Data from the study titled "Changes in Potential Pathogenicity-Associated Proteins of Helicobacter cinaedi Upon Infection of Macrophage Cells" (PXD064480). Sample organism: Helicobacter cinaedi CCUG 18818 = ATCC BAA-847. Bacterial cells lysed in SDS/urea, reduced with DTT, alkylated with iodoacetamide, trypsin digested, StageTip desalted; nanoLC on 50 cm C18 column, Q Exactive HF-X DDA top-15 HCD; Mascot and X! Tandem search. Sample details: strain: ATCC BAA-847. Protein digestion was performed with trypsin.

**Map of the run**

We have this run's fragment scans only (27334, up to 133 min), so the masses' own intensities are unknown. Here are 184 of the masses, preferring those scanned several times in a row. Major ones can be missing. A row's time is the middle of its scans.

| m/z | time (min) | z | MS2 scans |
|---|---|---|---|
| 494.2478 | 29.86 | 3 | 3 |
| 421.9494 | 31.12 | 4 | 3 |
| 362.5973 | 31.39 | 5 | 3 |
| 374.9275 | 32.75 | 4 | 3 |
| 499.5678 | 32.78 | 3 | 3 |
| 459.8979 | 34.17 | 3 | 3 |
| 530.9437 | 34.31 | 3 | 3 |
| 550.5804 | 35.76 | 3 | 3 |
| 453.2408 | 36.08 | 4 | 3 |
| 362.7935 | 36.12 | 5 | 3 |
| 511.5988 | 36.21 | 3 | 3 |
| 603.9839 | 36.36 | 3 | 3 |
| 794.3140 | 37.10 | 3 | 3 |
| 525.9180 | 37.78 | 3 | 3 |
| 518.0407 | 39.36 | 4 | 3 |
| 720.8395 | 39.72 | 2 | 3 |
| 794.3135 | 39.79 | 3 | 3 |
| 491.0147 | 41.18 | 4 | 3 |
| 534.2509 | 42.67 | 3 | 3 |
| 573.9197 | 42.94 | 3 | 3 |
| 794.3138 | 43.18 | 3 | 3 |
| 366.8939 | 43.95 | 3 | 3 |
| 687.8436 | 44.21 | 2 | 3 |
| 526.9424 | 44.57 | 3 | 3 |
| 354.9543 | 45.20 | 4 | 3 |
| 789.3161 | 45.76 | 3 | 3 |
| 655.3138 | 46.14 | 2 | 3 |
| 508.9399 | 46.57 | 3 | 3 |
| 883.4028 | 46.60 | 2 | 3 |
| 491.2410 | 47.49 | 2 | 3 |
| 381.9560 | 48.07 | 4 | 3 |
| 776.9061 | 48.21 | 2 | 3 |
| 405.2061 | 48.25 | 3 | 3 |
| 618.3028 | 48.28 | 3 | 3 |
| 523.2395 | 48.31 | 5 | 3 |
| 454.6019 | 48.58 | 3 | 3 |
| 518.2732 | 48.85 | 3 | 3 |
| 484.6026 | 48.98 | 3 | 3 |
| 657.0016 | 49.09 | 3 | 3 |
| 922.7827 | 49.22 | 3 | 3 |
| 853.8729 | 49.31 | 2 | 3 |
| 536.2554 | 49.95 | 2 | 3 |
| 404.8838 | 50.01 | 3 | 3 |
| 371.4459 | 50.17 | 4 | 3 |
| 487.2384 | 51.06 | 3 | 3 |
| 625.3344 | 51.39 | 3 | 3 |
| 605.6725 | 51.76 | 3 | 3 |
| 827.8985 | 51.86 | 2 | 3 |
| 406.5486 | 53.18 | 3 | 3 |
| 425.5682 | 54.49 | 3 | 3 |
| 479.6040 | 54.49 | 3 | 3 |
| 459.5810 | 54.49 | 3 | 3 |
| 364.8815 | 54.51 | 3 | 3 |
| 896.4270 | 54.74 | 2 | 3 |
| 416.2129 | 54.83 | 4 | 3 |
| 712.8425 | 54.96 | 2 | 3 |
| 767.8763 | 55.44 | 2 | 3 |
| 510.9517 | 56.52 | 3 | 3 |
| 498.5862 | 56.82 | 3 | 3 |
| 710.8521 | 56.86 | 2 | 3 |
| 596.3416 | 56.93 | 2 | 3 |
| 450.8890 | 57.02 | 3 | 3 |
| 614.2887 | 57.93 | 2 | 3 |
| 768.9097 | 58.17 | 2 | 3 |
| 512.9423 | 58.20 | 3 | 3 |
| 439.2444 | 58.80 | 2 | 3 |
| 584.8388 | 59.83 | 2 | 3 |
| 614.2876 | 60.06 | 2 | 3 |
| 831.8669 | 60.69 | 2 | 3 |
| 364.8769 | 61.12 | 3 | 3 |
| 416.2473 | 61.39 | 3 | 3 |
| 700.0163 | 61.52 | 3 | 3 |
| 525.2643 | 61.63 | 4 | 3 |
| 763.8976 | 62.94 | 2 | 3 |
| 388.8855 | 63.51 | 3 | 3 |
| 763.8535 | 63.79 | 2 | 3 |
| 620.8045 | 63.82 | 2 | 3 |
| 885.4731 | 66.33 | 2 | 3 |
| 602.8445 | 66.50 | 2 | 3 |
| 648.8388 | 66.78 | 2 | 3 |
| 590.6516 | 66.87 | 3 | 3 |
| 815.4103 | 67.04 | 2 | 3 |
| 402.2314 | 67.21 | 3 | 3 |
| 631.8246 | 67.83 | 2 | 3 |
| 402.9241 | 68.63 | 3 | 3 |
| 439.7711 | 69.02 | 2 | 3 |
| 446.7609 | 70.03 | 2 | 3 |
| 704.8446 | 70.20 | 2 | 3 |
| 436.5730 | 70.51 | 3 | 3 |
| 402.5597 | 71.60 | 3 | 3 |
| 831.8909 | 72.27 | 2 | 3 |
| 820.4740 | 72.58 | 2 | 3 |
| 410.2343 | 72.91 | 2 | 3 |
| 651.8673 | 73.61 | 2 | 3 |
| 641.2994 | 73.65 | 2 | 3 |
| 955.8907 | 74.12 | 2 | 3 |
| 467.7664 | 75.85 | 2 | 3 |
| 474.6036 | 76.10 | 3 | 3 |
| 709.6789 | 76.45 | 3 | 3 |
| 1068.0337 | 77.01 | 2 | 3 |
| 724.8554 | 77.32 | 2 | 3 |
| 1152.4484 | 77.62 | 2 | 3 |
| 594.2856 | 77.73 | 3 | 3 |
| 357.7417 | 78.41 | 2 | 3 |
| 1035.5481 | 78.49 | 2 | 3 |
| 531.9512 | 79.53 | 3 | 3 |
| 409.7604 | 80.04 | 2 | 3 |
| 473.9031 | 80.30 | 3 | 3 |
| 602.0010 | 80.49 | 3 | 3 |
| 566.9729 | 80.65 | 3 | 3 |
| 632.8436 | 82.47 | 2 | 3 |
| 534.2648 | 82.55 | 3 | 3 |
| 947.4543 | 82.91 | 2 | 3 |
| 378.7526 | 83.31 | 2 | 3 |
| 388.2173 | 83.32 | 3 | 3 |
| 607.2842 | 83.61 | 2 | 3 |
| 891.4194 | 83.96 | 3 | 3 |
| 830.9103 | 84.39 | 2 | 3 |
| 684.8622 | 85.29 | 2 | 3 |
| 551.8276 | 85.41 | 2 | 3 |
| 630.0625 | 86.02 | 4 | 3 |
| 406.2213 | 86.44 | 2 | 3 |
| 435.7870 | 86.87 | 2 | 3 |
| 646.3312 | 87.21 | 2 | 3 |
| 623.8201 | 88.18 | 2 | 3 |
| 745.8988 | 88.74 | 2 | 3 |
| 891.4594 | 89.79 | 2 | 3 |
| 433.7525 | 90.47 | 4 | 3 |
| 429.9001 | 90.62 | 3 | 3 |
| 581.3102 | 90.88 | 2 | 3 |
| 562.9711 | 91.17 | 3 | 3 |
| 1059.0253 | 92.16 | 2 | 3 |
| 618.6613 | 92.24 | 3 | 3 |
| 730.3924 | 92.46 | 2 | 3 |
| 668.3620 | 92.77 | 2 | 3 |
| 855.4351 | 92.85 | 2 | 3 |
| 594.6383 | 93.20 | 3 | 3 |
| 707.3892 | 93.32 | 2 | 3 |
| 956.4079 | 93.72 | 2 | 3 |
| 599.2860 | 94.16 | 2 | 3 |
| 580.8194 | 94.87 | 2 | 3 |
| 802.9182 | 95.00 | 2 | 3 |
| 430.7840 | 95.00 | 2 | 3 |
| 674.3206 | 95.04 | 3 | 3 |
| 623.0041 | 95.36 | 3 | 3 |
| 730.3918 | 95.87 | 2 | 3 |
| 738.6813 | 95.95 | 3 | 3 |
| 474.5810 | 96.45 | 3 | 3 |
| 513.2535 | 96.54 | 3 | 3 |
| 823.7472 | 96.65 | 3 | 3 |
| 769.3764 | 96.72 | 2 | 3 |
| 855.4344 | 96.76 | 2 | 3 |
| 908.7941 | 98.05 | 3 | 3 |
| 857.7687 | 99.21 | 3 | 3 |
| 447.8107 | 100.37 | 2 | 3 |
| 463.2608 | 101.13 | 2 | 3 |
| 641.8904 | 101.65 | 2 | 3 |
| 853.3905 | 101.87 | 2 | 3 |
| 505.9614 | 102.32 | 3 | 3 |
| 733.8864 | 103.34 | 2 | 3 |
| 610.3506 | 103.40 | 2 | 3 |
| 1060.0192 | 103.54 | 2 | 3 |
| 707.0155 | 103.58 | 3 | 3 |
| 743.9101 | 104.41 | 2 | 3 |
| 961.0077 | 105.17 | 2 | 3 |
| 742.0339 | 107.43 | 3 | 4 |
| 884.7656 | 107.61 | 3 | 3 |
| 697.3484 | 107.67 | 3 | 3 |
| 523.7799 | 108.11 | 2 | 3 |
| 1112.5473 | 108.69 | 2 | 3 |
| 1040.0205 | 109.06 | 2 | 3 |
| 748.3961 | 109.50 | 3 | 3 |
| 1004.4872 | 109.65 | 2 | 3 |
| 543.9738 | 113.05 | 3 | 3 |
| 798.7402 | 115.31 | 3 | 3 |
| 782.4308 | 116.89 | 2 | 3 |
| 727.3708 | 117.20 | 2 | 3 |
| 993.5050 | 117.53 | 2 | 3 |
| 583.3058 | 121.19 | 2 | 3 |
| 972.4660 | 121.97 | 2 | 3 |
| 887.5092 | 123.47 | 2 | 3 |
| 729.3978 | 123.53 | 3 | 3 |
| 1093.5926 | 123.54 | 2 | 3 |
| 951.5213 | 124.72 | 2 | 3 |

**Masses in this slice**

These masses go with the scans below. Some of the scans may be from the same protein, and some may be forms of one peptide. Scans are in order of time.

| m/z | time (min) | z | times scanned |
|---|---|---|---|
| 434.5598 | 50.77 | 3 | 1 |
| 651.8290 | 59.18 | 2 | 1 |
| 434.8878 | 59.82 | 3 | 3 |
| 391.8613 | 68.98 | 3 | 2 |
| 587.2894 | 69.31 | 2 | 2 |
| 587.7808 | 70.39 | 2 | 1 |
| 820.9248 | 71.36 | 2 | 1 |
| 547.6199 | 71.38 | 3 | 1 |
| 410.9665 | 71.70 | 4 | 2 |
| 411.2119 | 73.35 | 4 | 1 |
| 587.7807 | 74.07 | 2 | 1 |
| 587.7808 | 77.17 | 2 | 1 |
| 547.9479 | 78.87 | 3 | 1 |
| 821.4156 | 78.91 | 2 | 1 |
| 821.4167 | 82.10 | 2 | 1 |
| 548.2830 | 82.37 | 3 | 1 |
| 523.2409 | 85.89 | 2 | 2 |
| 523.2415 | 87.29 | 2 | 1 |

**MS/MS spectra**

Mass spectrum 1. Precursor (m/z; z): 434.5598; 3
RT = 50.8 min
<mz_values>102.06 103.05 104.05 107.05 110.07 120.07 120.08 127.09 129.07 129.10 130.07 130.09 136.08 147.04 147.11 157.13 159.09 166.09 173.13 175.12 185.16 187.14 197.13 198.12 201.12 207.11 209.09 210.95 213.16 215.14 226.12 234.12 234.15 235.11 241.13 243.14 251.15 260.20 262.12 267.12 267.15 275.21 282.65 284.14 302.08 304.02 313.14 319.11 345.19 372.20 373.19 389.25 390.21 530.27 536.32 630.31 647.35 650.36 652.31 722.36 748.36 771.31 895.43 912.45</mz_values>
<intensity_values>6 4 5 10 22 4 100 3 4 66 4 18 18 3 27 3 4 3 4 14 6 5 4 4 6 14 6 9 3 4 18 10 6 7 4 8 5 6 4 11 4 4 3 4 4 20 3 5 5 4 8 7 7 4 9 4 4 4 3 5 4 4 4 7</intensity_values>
Proposed peptide: KNFFDNFNKK
Probability: 0.99
Peak identities: imm(F) at 120.08 | y1-H2O at 129.10 | y1 at 147.11 | b2-NH3 at 226.12 | y1-NH3 at 130.09 | y4 at 536.32 | b3-NH3 at 373.19 | b2 at 243.14 | y7 at 912.45 | b3 at 390.21 | y3 at 389.25 | b3-H2O at 372.20 | y5 at 650.36 | y6-NH3 at 748.36 | y8++ at 530.27 | y7-NH3 at 895.43 | y2 at 275.21 | b5 at 652.31

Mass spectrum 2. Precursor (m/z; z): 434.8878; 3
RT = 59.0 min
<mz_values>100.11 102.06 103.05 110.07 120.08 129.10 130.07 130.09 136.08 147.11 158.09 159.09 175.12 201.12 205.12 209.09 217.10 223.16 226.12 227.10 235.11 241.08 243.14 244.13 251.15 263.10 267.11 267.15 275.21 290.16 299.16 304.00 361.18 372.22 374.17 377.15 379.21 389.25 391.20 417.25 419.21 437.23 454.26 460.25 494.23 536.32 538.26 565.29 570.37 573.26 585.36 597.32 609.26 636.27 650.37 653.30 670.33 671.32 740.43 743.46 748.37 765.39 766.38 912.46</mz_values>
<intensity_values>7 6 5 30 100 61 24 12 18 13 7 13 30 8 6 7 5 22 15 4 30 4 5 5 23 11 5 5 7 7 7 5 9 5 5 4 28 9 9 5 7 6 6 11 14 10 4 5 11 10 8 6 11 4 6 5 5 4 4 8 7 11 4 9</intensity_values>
Relative to scan 1, this peptide measures about 0.98 Da heavier. The peaks in common include that scan's y1, y2, y3, y4, y5 and y7. Moved by the same mass: that scan's b2 to 244.13, b3 to 391.20, b5 to 653.30.
Proposed peptide: KN[Deamidated]FFDNFNKK
Probability: 0.98
Peak identities: imm(F) at 120.08 | y1-H2O at 129.10 | b2-H2O at 226.12 | y1 at 147.11 | y1-NH3 at 130.09 | y6 at 765.39 | y4 at 536.32 | b3 at 391.20 | y3 at 389.25 | y7 at 912.46 | y2 at 275.21 | y6-NH3 at 748.37 | y5 at 650.37 | y3-NH3 at 372.22 | b5 at 653.30 | b3-NH3 at 374.17 | b2 at 244.13 | b2-NH3 at 227.10 | b4 at 538.26 | b5-NH3 at 636.27 | internal FDN at 377.15

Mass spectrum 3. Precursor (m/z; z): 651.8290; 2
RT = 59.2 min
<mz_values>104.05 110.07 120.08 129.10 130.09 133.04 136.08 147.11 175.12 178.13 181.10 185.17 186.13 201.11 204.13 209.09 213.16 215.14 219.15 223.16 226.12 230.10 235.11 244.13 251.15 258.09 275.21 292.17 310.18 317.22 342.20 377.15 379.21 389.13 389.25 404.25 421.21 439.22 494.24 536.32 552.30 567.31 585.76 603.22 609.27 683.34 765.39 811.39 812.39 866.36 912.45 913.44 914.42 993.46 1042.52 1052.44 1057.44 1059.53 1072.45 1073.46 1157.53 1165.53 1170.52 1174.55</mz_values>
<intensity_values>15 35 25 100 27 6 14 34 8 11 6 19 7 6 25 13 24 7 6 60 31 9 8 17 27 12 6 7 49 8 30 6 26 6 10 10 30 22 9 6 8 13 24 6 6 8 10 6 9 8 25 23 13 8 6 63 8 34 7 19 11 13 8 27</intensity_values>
The same neutral mass as scan 2, in a different charge state and at about the same time. Shared peaks include scan 2's b2, y1, y2, y3, y4, y6 and y7.
Proposed peptide: KN[Deamidated]FFDNFNKK
Probability: 0.99
Peak identities: y1-H2O at 129.10 | y1 at 147.11 | y8 at 1059.53 | b2-H2O at 226.12 | y1-NH3 at 130.09 | y9 at 1174.55 | y7 at 912.45 | imm(F) at 120.08 | b2 at 244.13 | y9-NH3 at 1157.53 | y6 at 765.39 | y3 at 389.25 | y8-NH3 at 1042.52 | y4 at 536.32 | y2 at 275.21

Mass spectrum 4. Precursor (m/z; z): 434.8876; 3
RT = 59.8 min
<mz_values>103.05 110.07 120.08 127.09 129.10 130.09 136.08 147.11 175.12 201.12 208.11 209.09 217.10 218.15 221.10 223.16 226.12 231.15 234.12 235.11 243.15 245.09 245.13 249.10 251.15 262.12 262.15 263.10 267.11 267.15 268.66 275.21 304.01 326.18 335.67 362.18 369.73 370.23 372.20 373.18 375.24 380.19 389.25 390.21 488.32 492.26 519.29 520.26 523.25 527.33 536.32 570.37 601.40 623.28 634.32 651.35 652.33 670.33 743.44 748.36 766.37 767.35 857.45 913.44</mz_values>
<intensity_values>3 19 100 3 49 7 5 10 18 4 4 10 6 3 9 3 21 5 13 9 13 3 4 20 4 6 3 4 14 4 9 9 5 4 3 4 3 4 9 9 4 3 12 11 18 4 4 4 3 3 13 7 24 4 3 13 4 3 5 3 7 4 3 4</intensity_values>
Same precursor as scan 2. A modification may sit on another residue here, which would move the fragments between the two sites. The peaks in common include scan 2's y1, y2, y3 and y4.
Proposed peptide: KNFFDN[Deamidated]FNKK
Probability: 0.99
Peak identities: imm(F) at 120.08 | y1-H2O at 129.10 | b2-NH3 at 226.12 | internal NF-CO at 234.12 | y4 at 536.32 | y5 at 651.35 | b2 at 243.15 | y3 at 389.25 | b3 at 390.21 | y1 at 147.11 | b3-NH3 at 373.18 | b3-H2O at 372.20 | y4++ at 268.66 | internal FD-CO at 235.11 | y2 at 275.21 | y6 at 766.37 | y1-NH3 at 130.09 | internal NF at 262.12 | internal FD at 263.10 | y7 at 913.44 | y5++ at 326.18 | b4-NH3 at 520.26 | y4-NH3 at 519.29 | y6-H2O at 748.36 | y5-NH3 at 634.32

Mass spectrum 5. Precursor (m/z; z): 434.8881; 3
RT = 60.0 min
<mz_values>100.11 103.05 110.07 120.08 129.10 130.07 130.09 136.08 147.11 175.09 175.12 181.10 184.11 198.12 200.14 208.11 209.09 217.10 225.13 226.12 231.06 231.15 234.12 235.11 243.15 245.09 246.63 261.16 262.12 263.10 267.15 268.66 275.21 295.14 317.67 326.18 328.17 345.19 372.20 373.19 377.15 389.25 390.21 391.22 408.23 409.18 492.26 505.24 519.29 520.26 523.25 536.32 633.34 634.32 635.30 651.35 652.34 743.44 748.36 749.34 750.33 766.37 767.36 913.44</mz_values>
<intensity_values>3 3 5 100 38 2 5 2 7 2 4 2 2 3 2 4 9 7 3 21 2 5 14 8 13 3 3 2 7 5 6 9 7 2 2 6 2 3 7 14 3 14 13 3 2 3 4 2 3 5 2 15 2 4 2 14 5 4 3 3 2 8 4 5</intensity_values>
The same precursor as scan 2. A modification may sit on another residue here, which would move the fragments between the two sites. Shared peaks include that scan's y1, y2, y3 and y4.
Proposed peptide: KNFFDN[Deamidated]FNKK
Probability: 0.99
Peak identities: imm(F) at 120.08 | y1-H2O at 129.10 | b2-NH3 at 226.12 | y4 at 536.32 | y5 at 651.35 | internal NF-CO at 234.12 | y3 at 389.25 | b3-NH3 at 373.19 | b3 at 390.21 | b2 at 243.15 | y4++ at 268.66 | internal FD-CO at 235.11 | y6 at 766.37 | y1 at 147.11 | b3-H2O at 372.20 | y2 at 275.21 | internal NF at 262.12 | y5++ at 326.18 | internal FF-CO at 267.15 | internal FD at 263.10 | y7 at 913.44 | y1-NH3 at 130.09 | b4-NH3 at 520.26 | y5-NH3 at 634.32 | y4-NH3 at 519.29 | y6-NH3 at 749.34 | b2-H2O at 225.13 | internal N[Deamidated]FN at 377.15 | y6-H2O at 748.36 | y5-NH3++ at 317.67 | internal N[Deamidated]FNK at 505.24 | internal DN[Deamidated] at 231.06 | internal FF at 295.14

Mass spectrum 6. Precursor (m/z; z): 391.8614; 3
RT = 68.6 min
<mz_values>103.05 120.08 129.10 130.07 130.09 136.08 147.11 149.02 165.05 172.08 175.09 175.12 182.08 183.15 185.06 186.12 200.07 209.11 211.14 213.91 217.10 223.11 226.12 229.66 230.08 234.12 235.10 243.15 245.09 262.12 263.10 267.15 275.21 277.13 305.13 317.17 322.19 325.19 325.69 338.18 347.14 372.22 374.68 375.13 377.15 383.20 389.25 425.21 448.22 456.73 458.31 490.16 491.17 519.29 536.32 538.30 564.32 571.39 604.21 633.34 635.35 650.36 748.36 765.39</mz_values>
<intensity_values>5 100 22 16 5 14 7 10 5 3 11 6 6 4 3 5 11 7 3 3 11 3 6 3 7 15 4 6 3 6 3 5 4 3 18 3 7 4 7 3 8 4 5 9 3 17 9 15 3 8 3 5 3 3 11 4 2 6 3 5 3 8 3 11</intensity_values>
Relative to scan 1, the neutral mass is about 128.10 Da lighter. Recurring here: scan 1's y1, y2, y3, y4 and y5. Moved by the same mass: scan 1's b3 to 262.12 (b2 here).
Proposed peptide: NFFDNFNKK
Probability: 0.99
Peak identities: imm(F) at 120.08 | y1-H2O at 129.10 | y6++ at 383.20 | a2 at 234.12 | y4 at 536.32 | y6 at 765.39 | y3 at 389.25 | y5 at 650.36 | y7++ at 456.73 | y1 at 147.11 | y5++ at 325.69 | internal DN at 230.08 | b2 at 262.12 | internal NK at 243.15 | y1-NH3 at 130.09 | y6-NH3++ at 374.68 | y5-NH3 at 633.34 | y3-NH3 at 372.22 | y2 at 275.21 | y6-NH3 at 748.36 | internal FD at 263.10 | b2-NH3 at 245.09 | y4-NH3 at 519.29 | y5-NH3++ at 317.17 | internal FDN at 377.15 | y7-NH3++ at 448.22

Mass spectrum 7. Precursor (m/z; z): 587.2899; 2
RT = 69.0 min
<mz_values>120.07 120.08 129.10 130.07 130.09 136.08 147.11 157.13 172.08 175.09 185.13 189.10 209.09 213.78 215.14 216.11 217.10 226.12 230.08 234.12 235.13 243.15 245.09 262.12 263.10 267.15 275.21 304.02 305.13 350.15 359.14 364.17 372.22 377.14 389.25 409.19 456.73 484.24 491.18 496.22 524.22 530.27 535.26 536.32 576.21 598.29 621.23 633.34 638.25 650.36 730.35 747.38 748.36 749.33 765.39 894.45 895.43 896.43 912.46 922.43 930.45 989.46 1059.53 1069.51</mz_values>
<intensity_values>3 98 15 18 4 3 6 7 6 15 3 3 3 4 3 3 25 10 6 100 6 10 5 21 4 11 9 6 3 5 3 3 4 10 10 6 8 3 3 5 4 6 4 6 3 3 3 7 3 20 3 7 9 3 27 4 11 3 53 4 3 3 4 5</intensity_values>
Same neutral mass as scan 6, at another charge and at about the same time. Recurring here: that scan's b2, y1, y2, y3, y4, y5, y6 and y7++.
Proposed peptide: NFFDNFNKK
Probability: 0.99
Peak identities: a2 at 234.12 | imm(F) at 120.08 | y7 at 912.46 | y6 at 765.39 | b2 at 262.12 | y5 at 650.36 | y1-H2O at 129.10 | y7-NH3 at 895.43 | y3 at 389.25 | internal FDN at 377.14 | internal NK at 243.15 | y2 at 275.21 | y6-NH3 at 748.36 | y7++ at 456.73 | y6-H2O at 747.38 | y5-NH3 at 633.34 | y4 at 536.32 | y1 at 147.11 | internal DN at 230.08 | b3 at 409.19 | y8++ at 530.27 | b2-NH3 at 245.09 | a4 at 496.22 | y1-NH3 at 130.09 | b4 at 524.22 | y7-H2O at 894.45 | internal FD at 263.10 | y8 at 1059.53 | y3-NH3 at 372.22 | b5 at 638.25 | b5-NH3 at 621.23

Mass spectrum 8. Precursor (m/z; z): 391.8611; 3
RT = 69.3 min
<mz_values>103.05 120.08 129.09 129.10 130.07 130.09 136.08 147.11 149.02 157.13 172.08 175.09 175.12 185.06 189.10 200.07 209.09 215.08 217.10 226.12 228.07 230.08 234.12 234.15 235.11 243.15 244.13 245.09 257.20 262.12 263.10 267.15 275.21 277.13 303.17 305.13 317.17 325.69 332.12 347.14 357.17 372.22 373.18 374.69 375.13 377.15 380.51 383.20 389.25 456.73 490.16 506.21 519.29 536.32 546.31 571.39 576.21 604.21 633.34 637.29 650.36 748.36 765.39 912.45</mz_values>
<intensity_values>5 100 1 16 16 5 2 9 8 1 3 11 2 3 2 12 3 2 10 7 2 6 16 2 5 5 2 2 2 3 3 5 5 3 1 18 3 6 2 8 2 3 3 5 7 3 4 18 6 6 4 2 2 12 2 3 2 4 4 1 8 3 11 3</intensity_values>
The same precursor as scan 6. The peaks in common include scan 6's y2, y3, y4, y5, y5++, y6, y6++ and y7++.
Proposed peptide: NFFDNFNKK
Probability: 0.99
Peak identities: imm(F) at 120.08 | y6++ at 383.20 | a2 at 234.12 | y1-H2O at 129.10 | y4 at 536.32 | y6 at 765.39 | y1 at 147.11 | y5 at 650.36 | y5++ at 325.69 | y3 at 389.25 | y7++ at 456.73 | internal DN at 230.08 | y6-NH3++ at 374.69 | y1-NH3 at 130.09 | internal FD-CO at 235.11 | y2 at 275.21 | internal NK at 243.15 | y5-NH3 at 633.34 | internal FD at 263.10 | b2 at 262.12 | internal FDN at 377.15 | y3-NH3 at 372.22 | y6-NH3 at 748.36 | y5-NH3++ at 317.17 | y7 at 912.45 | b2-NH3 at 245.09 | y2-H2O at 257.20 | y4-NH3 at 519.29

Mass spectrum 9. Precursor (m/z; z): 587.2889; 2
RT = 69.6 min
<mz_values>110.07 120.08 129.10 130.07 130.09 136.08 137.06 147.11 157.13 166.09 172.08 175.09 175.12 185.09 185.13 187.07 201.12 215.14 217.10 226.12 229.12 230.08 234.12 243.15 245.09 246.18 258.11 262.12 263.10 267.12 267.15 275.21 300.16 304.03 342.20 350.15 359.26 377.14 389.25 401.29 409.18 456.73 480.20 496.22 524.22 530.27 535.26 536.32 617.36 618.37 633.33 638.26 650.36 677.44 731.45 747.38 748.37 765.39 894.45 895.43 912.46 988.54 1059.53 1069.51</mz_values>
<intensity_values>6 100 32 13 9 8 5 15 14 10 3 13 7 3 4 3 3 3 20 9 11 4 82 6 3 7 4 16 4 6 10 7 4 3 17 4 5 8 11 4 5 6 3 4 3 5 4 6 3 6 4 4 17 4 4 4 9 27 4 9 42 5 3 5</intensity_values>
The same neutral mass as scan 6, in a different charge state. Recurring here: scan 6's b2, y1, y2, y3, y4, y5, y6 and y7++.
Proposed peptide: NFFDNFNKK
Probability: 0.99
Peak identities: imm(F) at 120.08 | a2 at 234.12 | y7 at 912.46 | y1-H2O at 129.10 | y6 at 765.39 | y5 at 650.36 | b2 at 262.12 | y1 at 147.11 | y3 at 389.25 | y6-NH3 at 748.37 | y1-NH3 at 130.09 | y7-NH3 at 895.43 | internal FDN at 377.14 | y2 at 275.21 | y4 at 536.32 | y7++ at 456.73 | internal NK at 243.15 | b3 at 409.18 | y8++ at 530.27 | y6-H2O at 747.38 | y5-NH3 at 633.33 | y7-H2O at 894.45 | internal DN at 230.08 | b5 at 638.26 | a4 at 496.22 | b2-NH3 at 245.09 | y8 at 1059.53 | b4 at 524.22

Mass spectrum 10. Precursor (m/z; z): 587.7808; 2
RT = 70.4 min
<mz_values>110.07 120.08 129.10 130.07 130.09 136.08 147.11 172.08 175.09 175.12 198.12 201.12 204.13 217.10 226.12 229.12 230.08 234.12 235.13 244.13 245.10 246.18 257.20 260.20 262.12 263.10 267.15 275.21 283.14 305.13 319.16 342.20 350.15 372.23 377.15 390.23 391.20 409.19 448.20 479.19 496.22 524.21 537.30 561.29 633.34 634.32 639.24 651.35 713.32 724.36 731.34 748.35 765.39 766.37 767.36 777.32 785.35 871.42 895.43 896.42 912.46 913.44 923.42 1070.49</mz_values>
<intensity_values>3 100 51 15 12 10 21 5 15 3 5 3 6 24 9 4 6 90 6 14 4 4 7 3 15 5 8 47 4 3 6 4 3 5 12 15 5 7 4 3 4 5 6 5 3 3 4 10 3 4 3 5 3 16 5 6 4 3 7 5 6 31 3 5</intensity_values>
Relative to scan 7, this peptide measures about 0.98 Da heavier. The peaks in common include scan 7's b2, b3, b4, y1 and y2. Moved by the same mass: that scan's y3 to 390.23, y4 to 537.30, y5 to 651.35, y6 to 766.37, y7 to 913.44.
Proposed peptide: NFFDNFN[Deamidated]KK
Probability: 0.99
Peak identities: imm(F) at 120.08 | a2 at 234.12 | y1-H2O at 129.10 | y2 at 275.21 | y7 at 913.44 | y1 at 147.11 | y6 at 766.37 | y3 at 390.23 | b2 at 262.12 | internal N[Deamidated]K at 244.13 | y1-NH3 at 130.09 | internal FDN at 377.15 | y5 at 651.35 | y7-H2O at 895.43 | y2-H2O at 257.20 | b3 at 409.19 | y4 at 537.30 | internal DN at 230.08 | y7-NH3 at 896.42 | internal FN[Deamidated]K at 391.20 | b4 at 524.21 | y3-H2O at 372.23 | a4 at 496.22 | y5-NH3 at 634.32

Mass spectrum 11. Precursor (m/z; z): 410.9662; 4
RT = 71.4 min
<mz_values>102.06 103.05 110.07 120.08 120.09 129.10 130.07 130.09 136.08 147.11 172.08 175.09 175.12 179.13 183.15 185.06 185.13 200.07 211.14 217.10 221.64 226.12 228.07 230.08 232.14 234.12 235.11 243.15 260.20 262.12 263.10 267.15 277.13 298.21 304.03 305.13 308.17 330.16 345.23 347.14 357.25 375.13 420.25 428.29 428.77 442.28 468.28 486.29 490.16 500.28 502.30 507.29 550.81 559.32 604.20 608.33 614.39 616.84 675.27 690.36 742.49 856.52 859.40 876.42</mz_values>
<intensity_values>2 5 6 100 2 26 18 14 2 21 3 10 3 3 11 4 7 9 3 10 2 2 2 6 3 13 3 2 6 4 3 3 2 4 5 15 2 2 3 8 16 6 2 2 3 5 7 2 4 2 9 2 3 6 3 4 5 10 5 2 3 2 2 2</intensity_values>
Against scan 7, this peptide measures about 467.27 Da heavier. The peaks in common include scan 7's b2 and y1. Moved by the same mass, divided by the ion's charge: that scan's y2 to 742.49 (y6 here), y3 to 856.52 (y7 here), y7++ to 690.36 (y11++ here).
Proposed peptide: NFFDNFNKKEPIK
Probability: 0.99
Peak identities: imm(F) at 120.08 | y1-H2O at 129.10 | y1 at 147.11 | y3 at 357.25 | y1-NH3 at 130.09 | a2 at 234.12 | internal PI-CO at 183.15 | y10++ at 616.84 | y8++ at 502.30 | y4-H2O at 468.28 | y9++ at 559.32 | y2 at 260.20 | internal DN at 230.08 | y5 at 614.39 | y10-NH3++ at 608.33 | b2 at 262.12 | y3++ at 179.13 | internal FD at 263.10 | internal FD-CO at 235.11 | internal PI at 211.14 | y9-NH3++ at 550.81 | y6 at 742.49 | y7++ at 428.77 | y7 at 856.52 | y11++ at 690.36 | y7-NH3++ at 420.25 | internal NK at 243.15 | imm(E) at 102.06 | y4 at 486.29 | internal NKKE at 500.28

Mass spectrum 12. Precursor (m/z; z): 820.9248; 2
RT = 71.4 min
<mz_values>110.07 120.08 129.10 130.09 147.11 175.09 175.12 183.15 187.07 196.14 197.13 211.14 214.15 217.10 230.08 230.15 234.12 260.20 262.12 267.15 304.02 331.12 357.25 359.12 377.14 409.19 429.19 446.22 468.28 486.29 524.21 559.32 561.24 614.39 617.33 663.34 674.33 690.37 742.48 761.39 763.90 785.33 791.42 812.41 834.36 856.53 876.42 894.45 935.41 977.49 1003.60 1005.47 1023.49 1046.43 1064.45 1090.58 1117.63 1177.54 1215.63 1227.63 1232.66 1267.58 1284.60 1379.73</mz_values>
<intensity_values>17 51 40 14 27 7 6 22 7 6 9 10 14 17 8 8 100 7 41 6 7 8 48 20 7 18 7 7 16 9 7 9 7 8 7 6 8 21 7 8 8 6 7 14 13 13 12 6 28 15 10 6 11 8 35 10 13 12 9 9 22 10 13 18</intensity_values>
Same neutral mass as scan 11, in a different charge state and at about the same time. Recurring here: scan 11's y2, y3, y4, y5, y6, y7, y9++ and y11++.
Proposed peptide: NFFDNFNKKEPIK
Probability: 0.99
Peak identities: a2 at 234.12 | imm(F) at 120.08 | y3 at 357.25 | b2 at 262.12 | y1-H2O at 129.10 | y1 at 147.11 | y10 at 1232.66 | internal PI-CO at 183.15 | y11++ at 690.37 | b3 at 409.19 | y11 at 1379.73 | y4-H2O at 468.28 | y1-NH3 at 130.09 | parent-NH3++ at 812.41 | b10 at 1284.60 | y9 at 1117.63 | y7 at 856.53 | y8 at 1003.60 | b10-NH3 at 1267.58 | internal PI at 211.14 | y4 at 486.29 | y10-NH3 at 1215.63 | y9++ at 559.32 | internal DN at 230.08 | y5 at 614.39 | y12++ at 763.90 | b4 at 524.21 | y2 at 260.20 | y6 at 742.48 | internal FDN at 377.14 | b6 at 785.33

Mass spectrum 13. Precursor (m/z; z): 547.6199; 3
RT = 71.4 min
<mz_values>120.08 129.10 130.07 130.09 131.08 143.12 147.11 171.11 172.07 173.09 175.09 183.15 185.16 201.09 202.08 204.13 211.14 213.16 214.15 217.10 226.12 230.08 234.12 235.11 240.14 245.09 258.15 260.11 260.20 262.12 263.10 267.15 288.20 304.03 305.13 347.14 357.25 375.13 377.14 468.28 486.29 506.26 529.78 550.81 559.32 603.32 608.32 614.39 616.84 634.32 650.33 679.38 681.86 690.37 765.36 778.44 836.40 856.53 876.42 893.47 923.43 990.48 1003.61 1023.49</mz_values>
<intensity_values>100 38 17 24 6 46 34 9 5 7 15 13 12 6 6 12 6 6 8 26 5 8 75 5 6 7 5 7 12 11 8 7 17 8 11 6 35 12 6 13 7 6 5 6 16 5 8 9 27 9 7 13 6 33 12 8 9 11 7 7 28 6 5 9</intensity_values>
The same neutral mass as scan 11, at another charge and at about the same time. Recurring here: that scan's y2, y3, y4, y5, y7, y9++, y10++ and y11++.
Proposed peptide: NFFDNFNKKEPIK
Probability: 0.99
Peak identities: imm(F) at 120.08 | a2 at 234.12 | y1-H2O at 129.10 | y3 at 357.25 | y1 at 147.11 | y11++ at 690.37 | y10++ at 616.84 | y1-NH3 at 130.09 | y9++ at 559.32 | y4-H2O at 468.28 | internal PI-CO at 183.15 | y2 at 260.20 | y7 at 856.53 | b2 at 262.12 | y5 at 614.39 | internal DN at 230.08 | y10-NH3++ at 608.32 | internal FD at 263.10 | b2-NH3 at 245.09 | y4 at 486.29 | internal DN-CO at 202.08 | y11-NH3++ at 681.86 | internal FDN at 377.14 | internal PI at 211.14 | y9-NH3++ at 550.81 | internal FD-CO at 235.11
Apparently also in the isolation window: GISAMQMDIK, 2+, precursor 547.27. Ions: b2 at 171.11 | b3 at 258.15 | y4 at 506.26 | y5 at 634.32 | y7 at 836.40 | y8 at 923.43

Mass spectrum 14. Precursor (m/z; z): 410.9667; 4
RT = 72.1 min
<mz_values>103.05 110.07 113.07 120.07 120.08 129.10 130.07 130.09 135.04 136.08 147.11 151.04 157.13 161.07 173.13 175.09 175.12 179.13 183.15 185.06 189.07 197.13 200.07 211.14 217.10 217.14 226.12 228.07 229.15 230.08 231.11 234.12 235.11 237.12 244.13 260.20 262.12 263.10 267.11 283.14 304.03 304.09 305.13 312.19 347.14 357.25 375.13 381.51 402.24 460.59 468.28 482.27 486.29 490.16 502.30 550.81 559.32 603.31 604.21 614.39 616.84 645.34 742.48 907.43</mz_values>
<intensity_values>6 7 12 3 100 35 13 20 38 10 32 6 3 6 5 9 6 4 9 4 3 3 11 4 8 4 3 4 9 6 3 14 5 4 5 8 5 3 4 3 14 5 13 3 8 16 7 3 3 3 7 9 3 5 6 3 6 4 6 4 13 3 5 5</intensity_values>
The same neutral mass as scan 13, at another charge. Recurring here: that scan's b2, y1, y2, y3, y4, y5, y9++ and y10++.
Proposed peptide: NFFDNFNKKEPIK
Probability: 0.99
Peak identities: imm(F) at 120.08 | y1-H2O at 129.10 | y1 at 147.11 | y1-NH3 at 130.09 | y3 at 357.25 | a2 at 234.12 | y10++ at 616.84 | internal PI-CO at 183.15 | y2 at 260.20 | y4-H2O at 468.28 | y8++ at 502.30 | y9++ at 559.32 | internal DN at 230.08 | b2 at 262.12 | internal FD-CO at 235.11 | y6 at 742.48 | internal PI at 211.14 | y3++ at 179.13 | y5 at 614.39 | y9-NH3++ at 550.81 | y4 at 486.29 | y11+++ at 460.59 | internal FD at 263.10

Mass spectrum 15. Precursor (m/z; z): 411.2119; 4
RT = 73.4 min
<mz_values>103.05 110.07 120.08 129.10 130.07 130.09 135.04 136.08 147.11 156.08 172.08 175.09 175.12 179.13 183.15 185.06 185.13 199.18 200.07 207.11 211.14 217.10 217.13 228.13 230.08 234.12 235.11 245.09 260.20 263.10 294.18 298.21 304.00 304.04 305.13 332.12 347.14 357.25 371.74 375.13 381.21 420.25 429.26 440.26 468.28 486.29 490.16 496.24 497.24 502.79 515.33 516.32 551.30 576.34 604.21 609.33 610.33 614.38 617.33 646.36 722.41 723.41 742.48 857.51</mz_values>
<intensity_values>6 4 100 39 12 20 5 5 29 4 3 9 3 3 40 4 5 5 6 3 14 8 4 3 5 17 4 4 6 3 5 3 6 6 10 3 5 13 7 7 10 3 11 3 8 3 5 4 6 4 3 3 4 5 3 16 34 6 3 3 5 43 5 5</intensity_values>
Compared with scan 13, this peptide measures about 0.98 Da heavier. Recurring here: scan 13's y1, y2, y3, y4 and y5. Shifted by that mass, divided by the ion's charge: that scan's y7 to 857.51, y10++ to 617.33.
Proposed peptide: NFFDNFN[Deamidated]KKEPIK
Probability: 0.98
Peak identities: imm(F) at 120.08 | y1-H2O at 129.10 | y1 at 147.11 | y1-NH3 at 130.09 | a2 at 234.12 | y3 at 357.25 | y7++ at 429.26 | y4-H2O at 468.28 | y6++ at 371.74 | y5 at 614.38 | y2 at 260.20 | y7 at 857.51 | y6 at 742.48 | y8++ at 502.79 | b2-NH3 at 245.09 | y9-NH3++ at 551.30 | y4 at 486.29 | y7-H2O++ at 420.25 | y10++ at 617.33 | y3++ at 179.13

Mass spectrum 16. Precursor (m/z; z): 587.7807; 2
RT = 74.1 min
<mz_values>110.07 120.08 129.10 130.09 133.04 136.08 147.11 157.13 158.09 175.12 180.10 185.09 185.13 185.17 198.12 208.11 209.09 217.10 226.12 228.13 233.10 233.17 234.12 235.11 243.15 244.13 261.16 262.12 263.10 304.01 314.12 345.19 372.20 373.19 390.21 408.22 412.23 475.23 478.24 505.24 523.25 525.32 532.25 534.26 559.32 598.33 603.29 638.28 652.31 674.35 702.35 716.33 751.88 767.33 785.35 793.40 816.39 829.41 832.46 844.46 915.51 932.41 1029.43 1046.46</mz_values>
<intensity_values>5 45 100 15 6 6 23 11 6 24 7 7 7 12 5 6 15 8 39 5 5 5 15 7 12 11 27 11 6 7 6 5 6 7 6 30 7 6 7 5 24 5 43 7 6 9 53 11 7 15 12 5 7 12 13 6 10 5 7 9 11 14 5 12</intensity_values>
Relative to scan 4, this peptide measures about 128.09 Da lighter. Recurring here: that scan's b2, b3 and y1. Shifted by that mass: scan 4's y3 to 261.16 (y2 here), y4 to 408.22 (y3 here), y5 to 523.25 (y4 here), y6 to 638.28 (y5 here), y7 to 785.35 (y6 here).
Proposed peptide: KNFFDN[Deamidated]FNK
Probability: 0.99
Peak identities: y1-H2O at 129.10 | imm(F) at 120.08 | b2-NH3 at 226.12 | y3 at 408.22 | y2 at 261.16 | y4 at 523.25 | y1 at 147.11 | y1-NH3 at 130.09 | y7 at 932.41 | y6 at 785.35 | b2 at 243.15 | y8 at 1046.46 | b6 at 767.33 | y2-NH3 at 244.13 | y5 at 638.28 | b3-NH3 at 373.19 | b5 at 652.31 | b3-H2O at 372.20 | b3 at 390.21 | y4-H2O at 505.24 | y8-NH3 at 1029.43

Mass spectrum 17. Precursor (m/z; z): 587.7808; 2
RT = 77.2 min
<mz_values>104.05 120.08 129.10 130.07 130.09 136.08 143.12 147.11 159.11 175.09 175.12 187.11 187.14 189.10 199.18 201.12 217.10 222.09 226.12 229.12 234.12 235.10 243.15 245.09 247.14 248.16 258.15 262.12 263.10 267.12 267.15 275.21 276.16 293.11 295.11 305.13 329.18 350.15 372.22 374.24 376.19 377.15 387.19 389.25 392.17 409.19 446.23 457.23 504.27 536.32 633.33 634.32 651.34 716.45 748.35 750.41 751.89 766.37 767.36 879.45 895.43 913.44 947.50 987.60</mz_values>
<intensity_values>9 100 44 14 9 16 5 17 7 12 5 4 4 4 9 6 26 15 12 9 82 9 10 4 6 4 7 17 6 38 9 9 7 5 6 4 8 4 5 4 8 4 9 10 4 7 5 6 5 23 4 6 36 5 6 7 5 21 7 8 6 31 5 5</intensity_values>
The same precursor as scan 10, but 7 min later. A modification may sit on another residue here, which would move the fragments between the two sites. Recurring here: that scan's b2, b3, y1, y2, y5, y6 and y7.
Proposed peptide: NFFDN[Deamidated]FNKK
Probability: 0.99
Peak identities: imm(F) at 120.08 | a2 at 234.12 | y1-H2O at 129.10 | y5 at 651.34 | y7 at 913.44 | y4 at 536.32 | y6 at 766.37 | y1 at 147.11 | b2 at 262.12 | internal NK at 243.15 | y3 at 389.25 | y1-NH3 at 130.09 | y2 at 275.21 | b3 at 409.19 | y5-NH3 at 634.32 | y7++ at 457.23 | internal FD at 263.10 | y7-H2O at 895.43 | y3-NH3 at 372.22 | b2-NH3 at 245.09 | internal N[Deamidated]FN at 377.15

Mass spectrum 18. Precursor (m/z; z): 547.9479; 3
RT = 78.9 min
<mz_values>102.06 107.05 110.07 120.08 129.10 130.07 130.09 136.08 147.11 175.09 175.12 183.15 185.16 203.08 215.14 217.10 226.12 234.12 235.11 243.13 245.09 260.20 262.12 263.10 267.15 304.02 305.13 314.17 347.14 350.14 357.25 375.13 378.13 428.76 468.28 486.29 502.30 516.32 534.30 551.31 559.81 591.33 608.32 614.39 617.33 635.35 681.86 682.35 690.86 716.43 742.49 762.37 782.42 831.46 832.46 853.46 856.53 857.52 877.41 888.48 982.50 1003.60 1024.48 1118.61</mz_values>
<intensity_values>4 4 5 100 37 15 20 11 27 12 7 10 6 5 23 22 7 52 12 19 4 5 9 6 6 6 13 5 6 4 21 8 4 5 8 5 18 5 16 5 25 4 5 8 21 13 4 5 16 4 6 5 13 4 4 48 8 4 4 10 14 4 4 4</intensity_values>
The same neutral mass as scan 15, in a different charge state, but 6 min later. A modification may sit on another residue here, which would move the fragments between the two sites. Shared peaks include scan 15's y1, y2, y3, y4, y5, y6 and y10++.
Proposed peptide: NFFDN[Deamidated]FNKKEPIK
Probability: 0.99
Peak identities: imm(F) at 120.08 | a2 at 234.12 | y1-H2O at 129.10 | y1 at 147.11 | y9++ at 559.81 | y3 at 357.25 | y10++ at 617.33 | y1-NH3 at 130.09 | y8++ at 502.30 | y11++ at 690.86 | b2 at 262.12 | y5 at 614.39 | y4-H2O at 468.28 | y7 at 856.53 | internal FD at 263.10 | y6 at 742.49 | y10-H2O++ at 608.32 | y4 at 486.29 | y9-NH3++ at 551.31 | y7++ at 428.76 | y11-NH3++ at 682.35 | y2 at 260.20 | y11-H2O++ at 681.86 | y9 at 1118.61 | b2-NH3 at 245.09 | y8 at 1003.60 | imm(E) at 102.06

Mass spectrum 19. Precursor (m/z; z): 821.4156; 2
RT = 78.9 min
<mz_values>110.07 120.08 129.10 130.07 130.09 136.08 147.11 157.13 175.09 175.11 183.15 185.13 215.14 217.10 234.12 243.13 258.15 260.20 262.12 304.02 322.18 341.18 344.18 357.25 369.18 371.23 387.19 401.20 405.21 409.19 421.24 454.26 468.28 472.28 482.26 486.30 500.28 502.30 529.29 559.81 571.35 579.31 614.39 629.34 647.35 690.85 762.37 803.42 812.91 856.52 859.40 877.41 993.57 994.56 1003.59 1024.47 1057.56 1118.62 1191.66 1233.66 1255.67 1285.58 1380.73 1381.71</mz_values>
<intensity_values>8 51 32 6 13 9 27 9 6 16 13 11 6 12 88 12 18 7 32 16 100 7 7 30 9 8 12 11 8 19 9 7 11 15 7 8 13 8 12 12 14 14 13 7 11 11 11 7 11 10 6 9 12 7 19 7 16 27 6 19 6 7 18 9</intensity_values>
The same neutral mass as scan 15, in a different charge state, but 6 min later. A modification may sit on another residue here, which would move the fragments between the two sites. The peaks in common include that scan's y1, y2, y3, y4 and y5.
Proposed peptide: NFFDN[Deamidated]FNKKEPIK
Probability: 0.99
Peak identities: a2 at 234.12 | imm(F) at 120.08 | y1-H2O at 129.10 | b2 at 262.12 | y3 at 357.25 | y1 at 147.11 | y9 at 1118.62 | y8 at 1003.59 | y10 at 1233.66 | b3 at 409.19 | y11 at 1380.73 | internal KE at 258.15 | internal NKKE at 500.28 | y1-NH3 at 130.09 | y5 at 614.39 | y9++ at 559.81 | y11++ at 690.85 | y4-H2O at 468.28 | parent-NH3++ at 812.91 | y7 at 856.52 | y8++ at 502.30 | y4 at 486.30 | y2 at 260.20 | b10 at 1285.58

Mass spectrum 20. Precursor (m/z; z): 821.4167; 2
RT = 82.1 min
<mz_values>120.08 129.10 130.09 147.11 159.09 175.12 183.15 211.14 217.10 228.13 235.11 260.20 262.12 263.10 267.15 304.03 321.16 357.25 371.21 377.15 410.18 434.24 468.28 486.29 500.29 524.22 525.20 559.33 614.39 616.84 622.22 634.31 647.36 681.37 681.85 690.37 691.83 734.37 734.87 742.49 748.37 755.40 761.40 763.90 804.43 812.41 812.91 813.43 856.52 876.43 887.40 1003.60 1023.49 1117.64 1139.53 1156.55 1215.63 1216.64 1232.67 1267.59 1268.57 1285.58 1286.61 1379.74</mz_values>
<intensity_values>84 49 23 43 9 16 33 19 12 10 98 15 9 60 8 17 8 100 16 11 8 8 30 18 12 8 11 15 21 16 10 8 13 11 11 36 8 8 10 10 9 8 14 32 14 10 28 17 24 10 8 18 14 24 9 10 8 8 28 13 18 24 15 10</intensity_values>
The same neutral mass as scan 15, in a different charge state, but 9 min later. A modification may sit on another residue here, which would move the fragments between the two sites. Recurring here: that scan's y1, y2, y3, y4, y5 and y6.
Proposed peptide: N[Deamidated]FFDNFNKKEPIK
Probability: 0.99
Peak identities: y3 at 357.25 | a2 at 235.11 | imm(F) at 120.08 | b2 at 263.10 | y1-H2O at 129.10 | y1 at 147.11 | y11++ at 690.37 | internal PI-CO at 183.15 | y12++ at 763.90 | y4-H2O at 468.28 | y10 at 1232.67 | parent-NH3++ at 812.91 | y9 at 1117.64 | b10 at 1285.58 | y7 at 856.52 | y1-NH3 at 130.09 | y5 at 614.39 | internal PI at 211.14 | y8 at 1003.60 | y4 at 486.29 | b10-NH3 at 1268.57 | y10++ at 616.84 | y2 at 260.20 | y9++ at 559.33 | b10-H2O at 1267.59 | internal NKKE at 500.29 | internal FDN at 377.15 | y11-NH3++ at 681.85 | y11-H2O++ at 681.37 | b4 at 525.20 | parent-H2O++ at 812.41 | y11 at 1379.74 | y6 at 742.49 | b9 at 1156.55 | b5-NH3 at 622.22 | internal NF at 262.12 | b9-NH3 at 1139.53 | b12++ at 748.37 | y12-NH3++ at 755.40 | y10-NH3 M+1 at 1216.64 | b3 at 410.18 | internal FFDN at 524.22 | b11++ at 691.83 | y10-NH3 at 1215.63

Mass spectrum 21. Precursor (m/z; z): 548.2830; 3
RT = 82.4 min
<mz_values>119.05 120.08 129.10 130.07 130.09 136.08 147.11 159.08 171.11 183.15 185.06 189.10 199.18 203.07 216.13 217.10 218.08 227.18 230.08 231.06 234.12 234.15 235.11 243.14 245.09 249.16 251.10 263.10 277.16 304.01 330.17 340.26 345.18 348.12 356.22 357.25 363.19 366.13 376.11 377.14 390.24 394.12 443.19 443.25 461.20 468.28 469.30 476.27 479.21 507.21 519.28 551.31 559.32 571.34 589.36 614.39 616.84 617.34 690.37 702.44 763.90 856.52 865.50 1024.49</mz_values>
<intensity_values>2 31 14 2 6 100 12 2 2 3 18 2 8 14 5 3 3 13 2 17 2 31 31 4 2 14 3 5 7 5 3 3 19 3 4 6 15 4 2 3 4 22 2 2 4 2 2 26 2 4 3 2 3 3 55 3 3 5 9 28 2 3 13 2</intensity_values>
Proposed peptide: N[Deamidated]FFDNFNKKEPIK picked at isotope +1
Probability: 0.90
Peak identities: imm(F) at 120.08 | a2 at 235.11 | y1-H2O at 129.10 | y1 at 147.11 | y11++ at 690.37 | y3 at 357.25 | y1-NH3 at 130.09 | y10++ M+1 at 617.34 | b2 at 263.10 | y10++ at 616.84 | y7 at 856.52 | y5 at 614.39 | y9++ at 559.32 | b2-H2O at 245.09 | y4-H2O at 468.28 | y12++ at 763.90

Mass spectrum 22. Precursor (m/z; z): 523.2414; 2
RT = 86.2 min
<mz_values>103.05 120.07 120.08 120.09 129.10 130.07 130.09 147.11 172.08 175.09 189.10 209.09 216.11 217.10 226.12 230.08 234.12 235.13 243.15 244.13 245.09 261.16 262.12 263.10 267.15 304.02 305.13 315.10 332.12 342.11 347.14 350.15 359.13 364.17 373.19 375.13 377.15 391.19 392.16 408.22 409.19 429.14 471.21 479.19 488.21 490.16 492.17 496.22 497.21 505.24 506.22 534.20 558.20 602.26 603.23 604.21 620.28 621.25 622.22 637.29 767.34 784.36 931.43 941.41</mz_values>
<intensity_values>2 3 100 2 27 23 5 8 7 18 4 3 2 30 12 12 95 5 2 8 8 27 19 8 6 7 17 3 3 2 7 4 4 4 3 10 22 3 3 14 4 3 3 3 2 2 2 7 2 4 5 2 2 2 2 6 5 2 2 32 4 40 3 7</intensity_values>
Compared with scan 8, the neutral mass is about 128.09 Da lighter. Shared peaks include scan 8's b2 and y1. Moved by the same mass: that scan's y3 to 261.16 (y2 here), y4 to 408.22 (y3 here), y6 to 637.29 (y5 here), y7 to 784.36 (y6 here).
Proposed peptide: NFFDNFNK
Probability: 0.99
Peak identities: imm(F) at 120.08 | a2 at 234.12 | y6 at 784.36 | y5 at 637.29 | y2 at 261.16 | y1-H2O at 129.10 | internal FDN at 377.15 | b2 at 262.12 | y3 at 408.22 | internal DN at 230.08 | internal FD at 263.10 | y1 at 147.11 | b2-NH3 at 245.09 | y2-NH3 at 244.13 | y1-NH3 at 130.09 | y6-NH3 at 767.34 | b3 at 409.19 | y4-NH3 at 505.24 | y3-NH3 at 391.19 | y7 at 931.43 | b3-NH3 at 392.16 | y2-H2O at 243.15

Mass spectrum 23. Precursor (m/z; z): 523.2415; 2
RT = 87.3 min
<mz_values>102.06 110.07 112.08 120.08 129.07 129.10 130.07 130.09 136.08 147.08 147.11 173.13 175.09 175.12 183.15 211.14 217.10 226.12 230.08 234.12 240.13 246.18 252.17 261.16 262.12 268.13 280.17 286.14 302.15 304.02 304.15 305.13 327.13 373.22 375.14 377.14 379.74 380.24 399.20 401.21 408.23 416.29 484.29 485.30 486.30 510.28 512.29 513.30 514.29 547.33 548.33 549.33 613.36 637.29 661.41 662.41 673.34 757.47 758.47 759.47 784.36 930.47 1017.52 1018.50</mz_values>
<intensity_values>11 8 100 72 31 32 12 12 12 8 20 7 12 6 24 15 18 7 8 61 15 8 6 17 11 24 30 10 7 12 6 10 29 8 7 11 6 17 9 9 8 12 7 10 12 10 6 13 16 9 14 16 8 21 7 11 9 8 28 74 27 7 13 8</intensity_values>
Same precursor as scan 22. Recurring here: that scan's b2, y1, y2, y3, y5 and y6.
Proposed peptide: NFFDNFNK
Probability: 0.99
Peak identities: imm(F) at 120.08 | a2 at 234.12 | y1-H2O at 129.10 | y6 at 784.36 | y5 at 637.29 | y1 at 147.11 | y2 at 261.16 | y1-NH3 at 130.09 | b2 at 262.12 | internal FDN at 377.14 | y3 at 408.23

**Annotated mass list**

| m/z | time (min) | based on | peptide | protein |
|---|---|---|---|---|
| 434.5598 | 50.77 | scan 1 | KNFFDNFNKK | YceI-like domain protein (A0AAI8MQV1) |
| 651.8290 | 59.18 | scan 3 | KN[Deamidated]FFDNFNKK | YceI-like domain protein (A0AAI8MQV1) |
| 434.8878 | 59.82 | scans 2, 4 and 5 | KNFFDN[Deamidated]FNKK | YceI-like domain protein (A0AAI8MQV1) |
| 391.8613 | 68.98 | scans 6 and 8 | NFFDNFNKK | YceI-like domain protein (A0AAI8MQV1) |
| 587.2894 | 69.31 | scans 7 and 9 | NFFDNFNKK | YceI-like domain protein (A0AAI8MQV1) |
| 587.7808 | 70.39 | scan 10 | NFFDNFN[Deamidated]KK | YceI-like domain protein (A0AAI8MQV1) |
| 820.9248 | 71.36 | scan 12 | NFFDNFNKKEPIK | YceI-like domain protein (A0AAI8MQV1) |
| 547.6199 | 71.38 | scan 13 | NFFDNFNKKEPIK | YceI-like domain protein (A0AAI8MQV1) |
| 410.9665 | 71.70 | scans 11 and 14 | NFFDNFNKKEPIK | YceI-like domain protein (A0AAI8MQV1) |
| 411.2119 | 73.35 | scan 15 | NFFDNFN[Deamidated]KKEPIK | YceI-like domain protein (A0AAI8MQV1) |
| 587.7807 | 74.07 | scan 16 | KNFFDN[Deamidated]FNK | YceI-like domain protein (A0AAI8MQV1) |
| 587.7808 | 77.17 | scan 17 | NFFDN[Deamidated]FNKK | YceI-like domain protein (A0AAI8MQV1) |
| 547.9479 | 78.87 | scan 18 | NFFDN[Deamidated]FNKKEPIK | YceI-like domain protein (A0AAI8MQV1) |
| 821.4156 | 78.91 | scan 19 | NFFDN[Deamidated]FNKKEPIK | YceI-like domain protein (A0AAI8MQV1) |
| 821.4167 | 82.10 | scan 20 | N[Deamidated]FFDNFNKKEPIK | YceI-like domain protein (A0AAI8MQV1) |
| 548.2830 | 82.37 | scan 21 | N[Deamidated]FFDNFNKKEPIK picked at isotope +1 | YceI-like domain protein (A0AAI8MQV1) |
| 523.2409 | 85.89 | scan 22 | NFFDNFNK | YceI-like domain protein (A0AAI8MQV1) |
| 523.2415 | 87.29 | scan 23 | NFFDNFNK | YceI-like domain protein (A0AAI8MQV1) |

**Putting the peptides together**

- Scans 1, 2, 3, 4, 5, 6, 7, 8, 9, 10, 11, 12, 13, 14, 15, 16, 17, 18, 19, 20, 21, 22 and 23: 5 peptides of YceI-like domain protein (HCBAA847_2166, A0AAI8MQV1). These scans cover residues 89-102 of its 186 residues.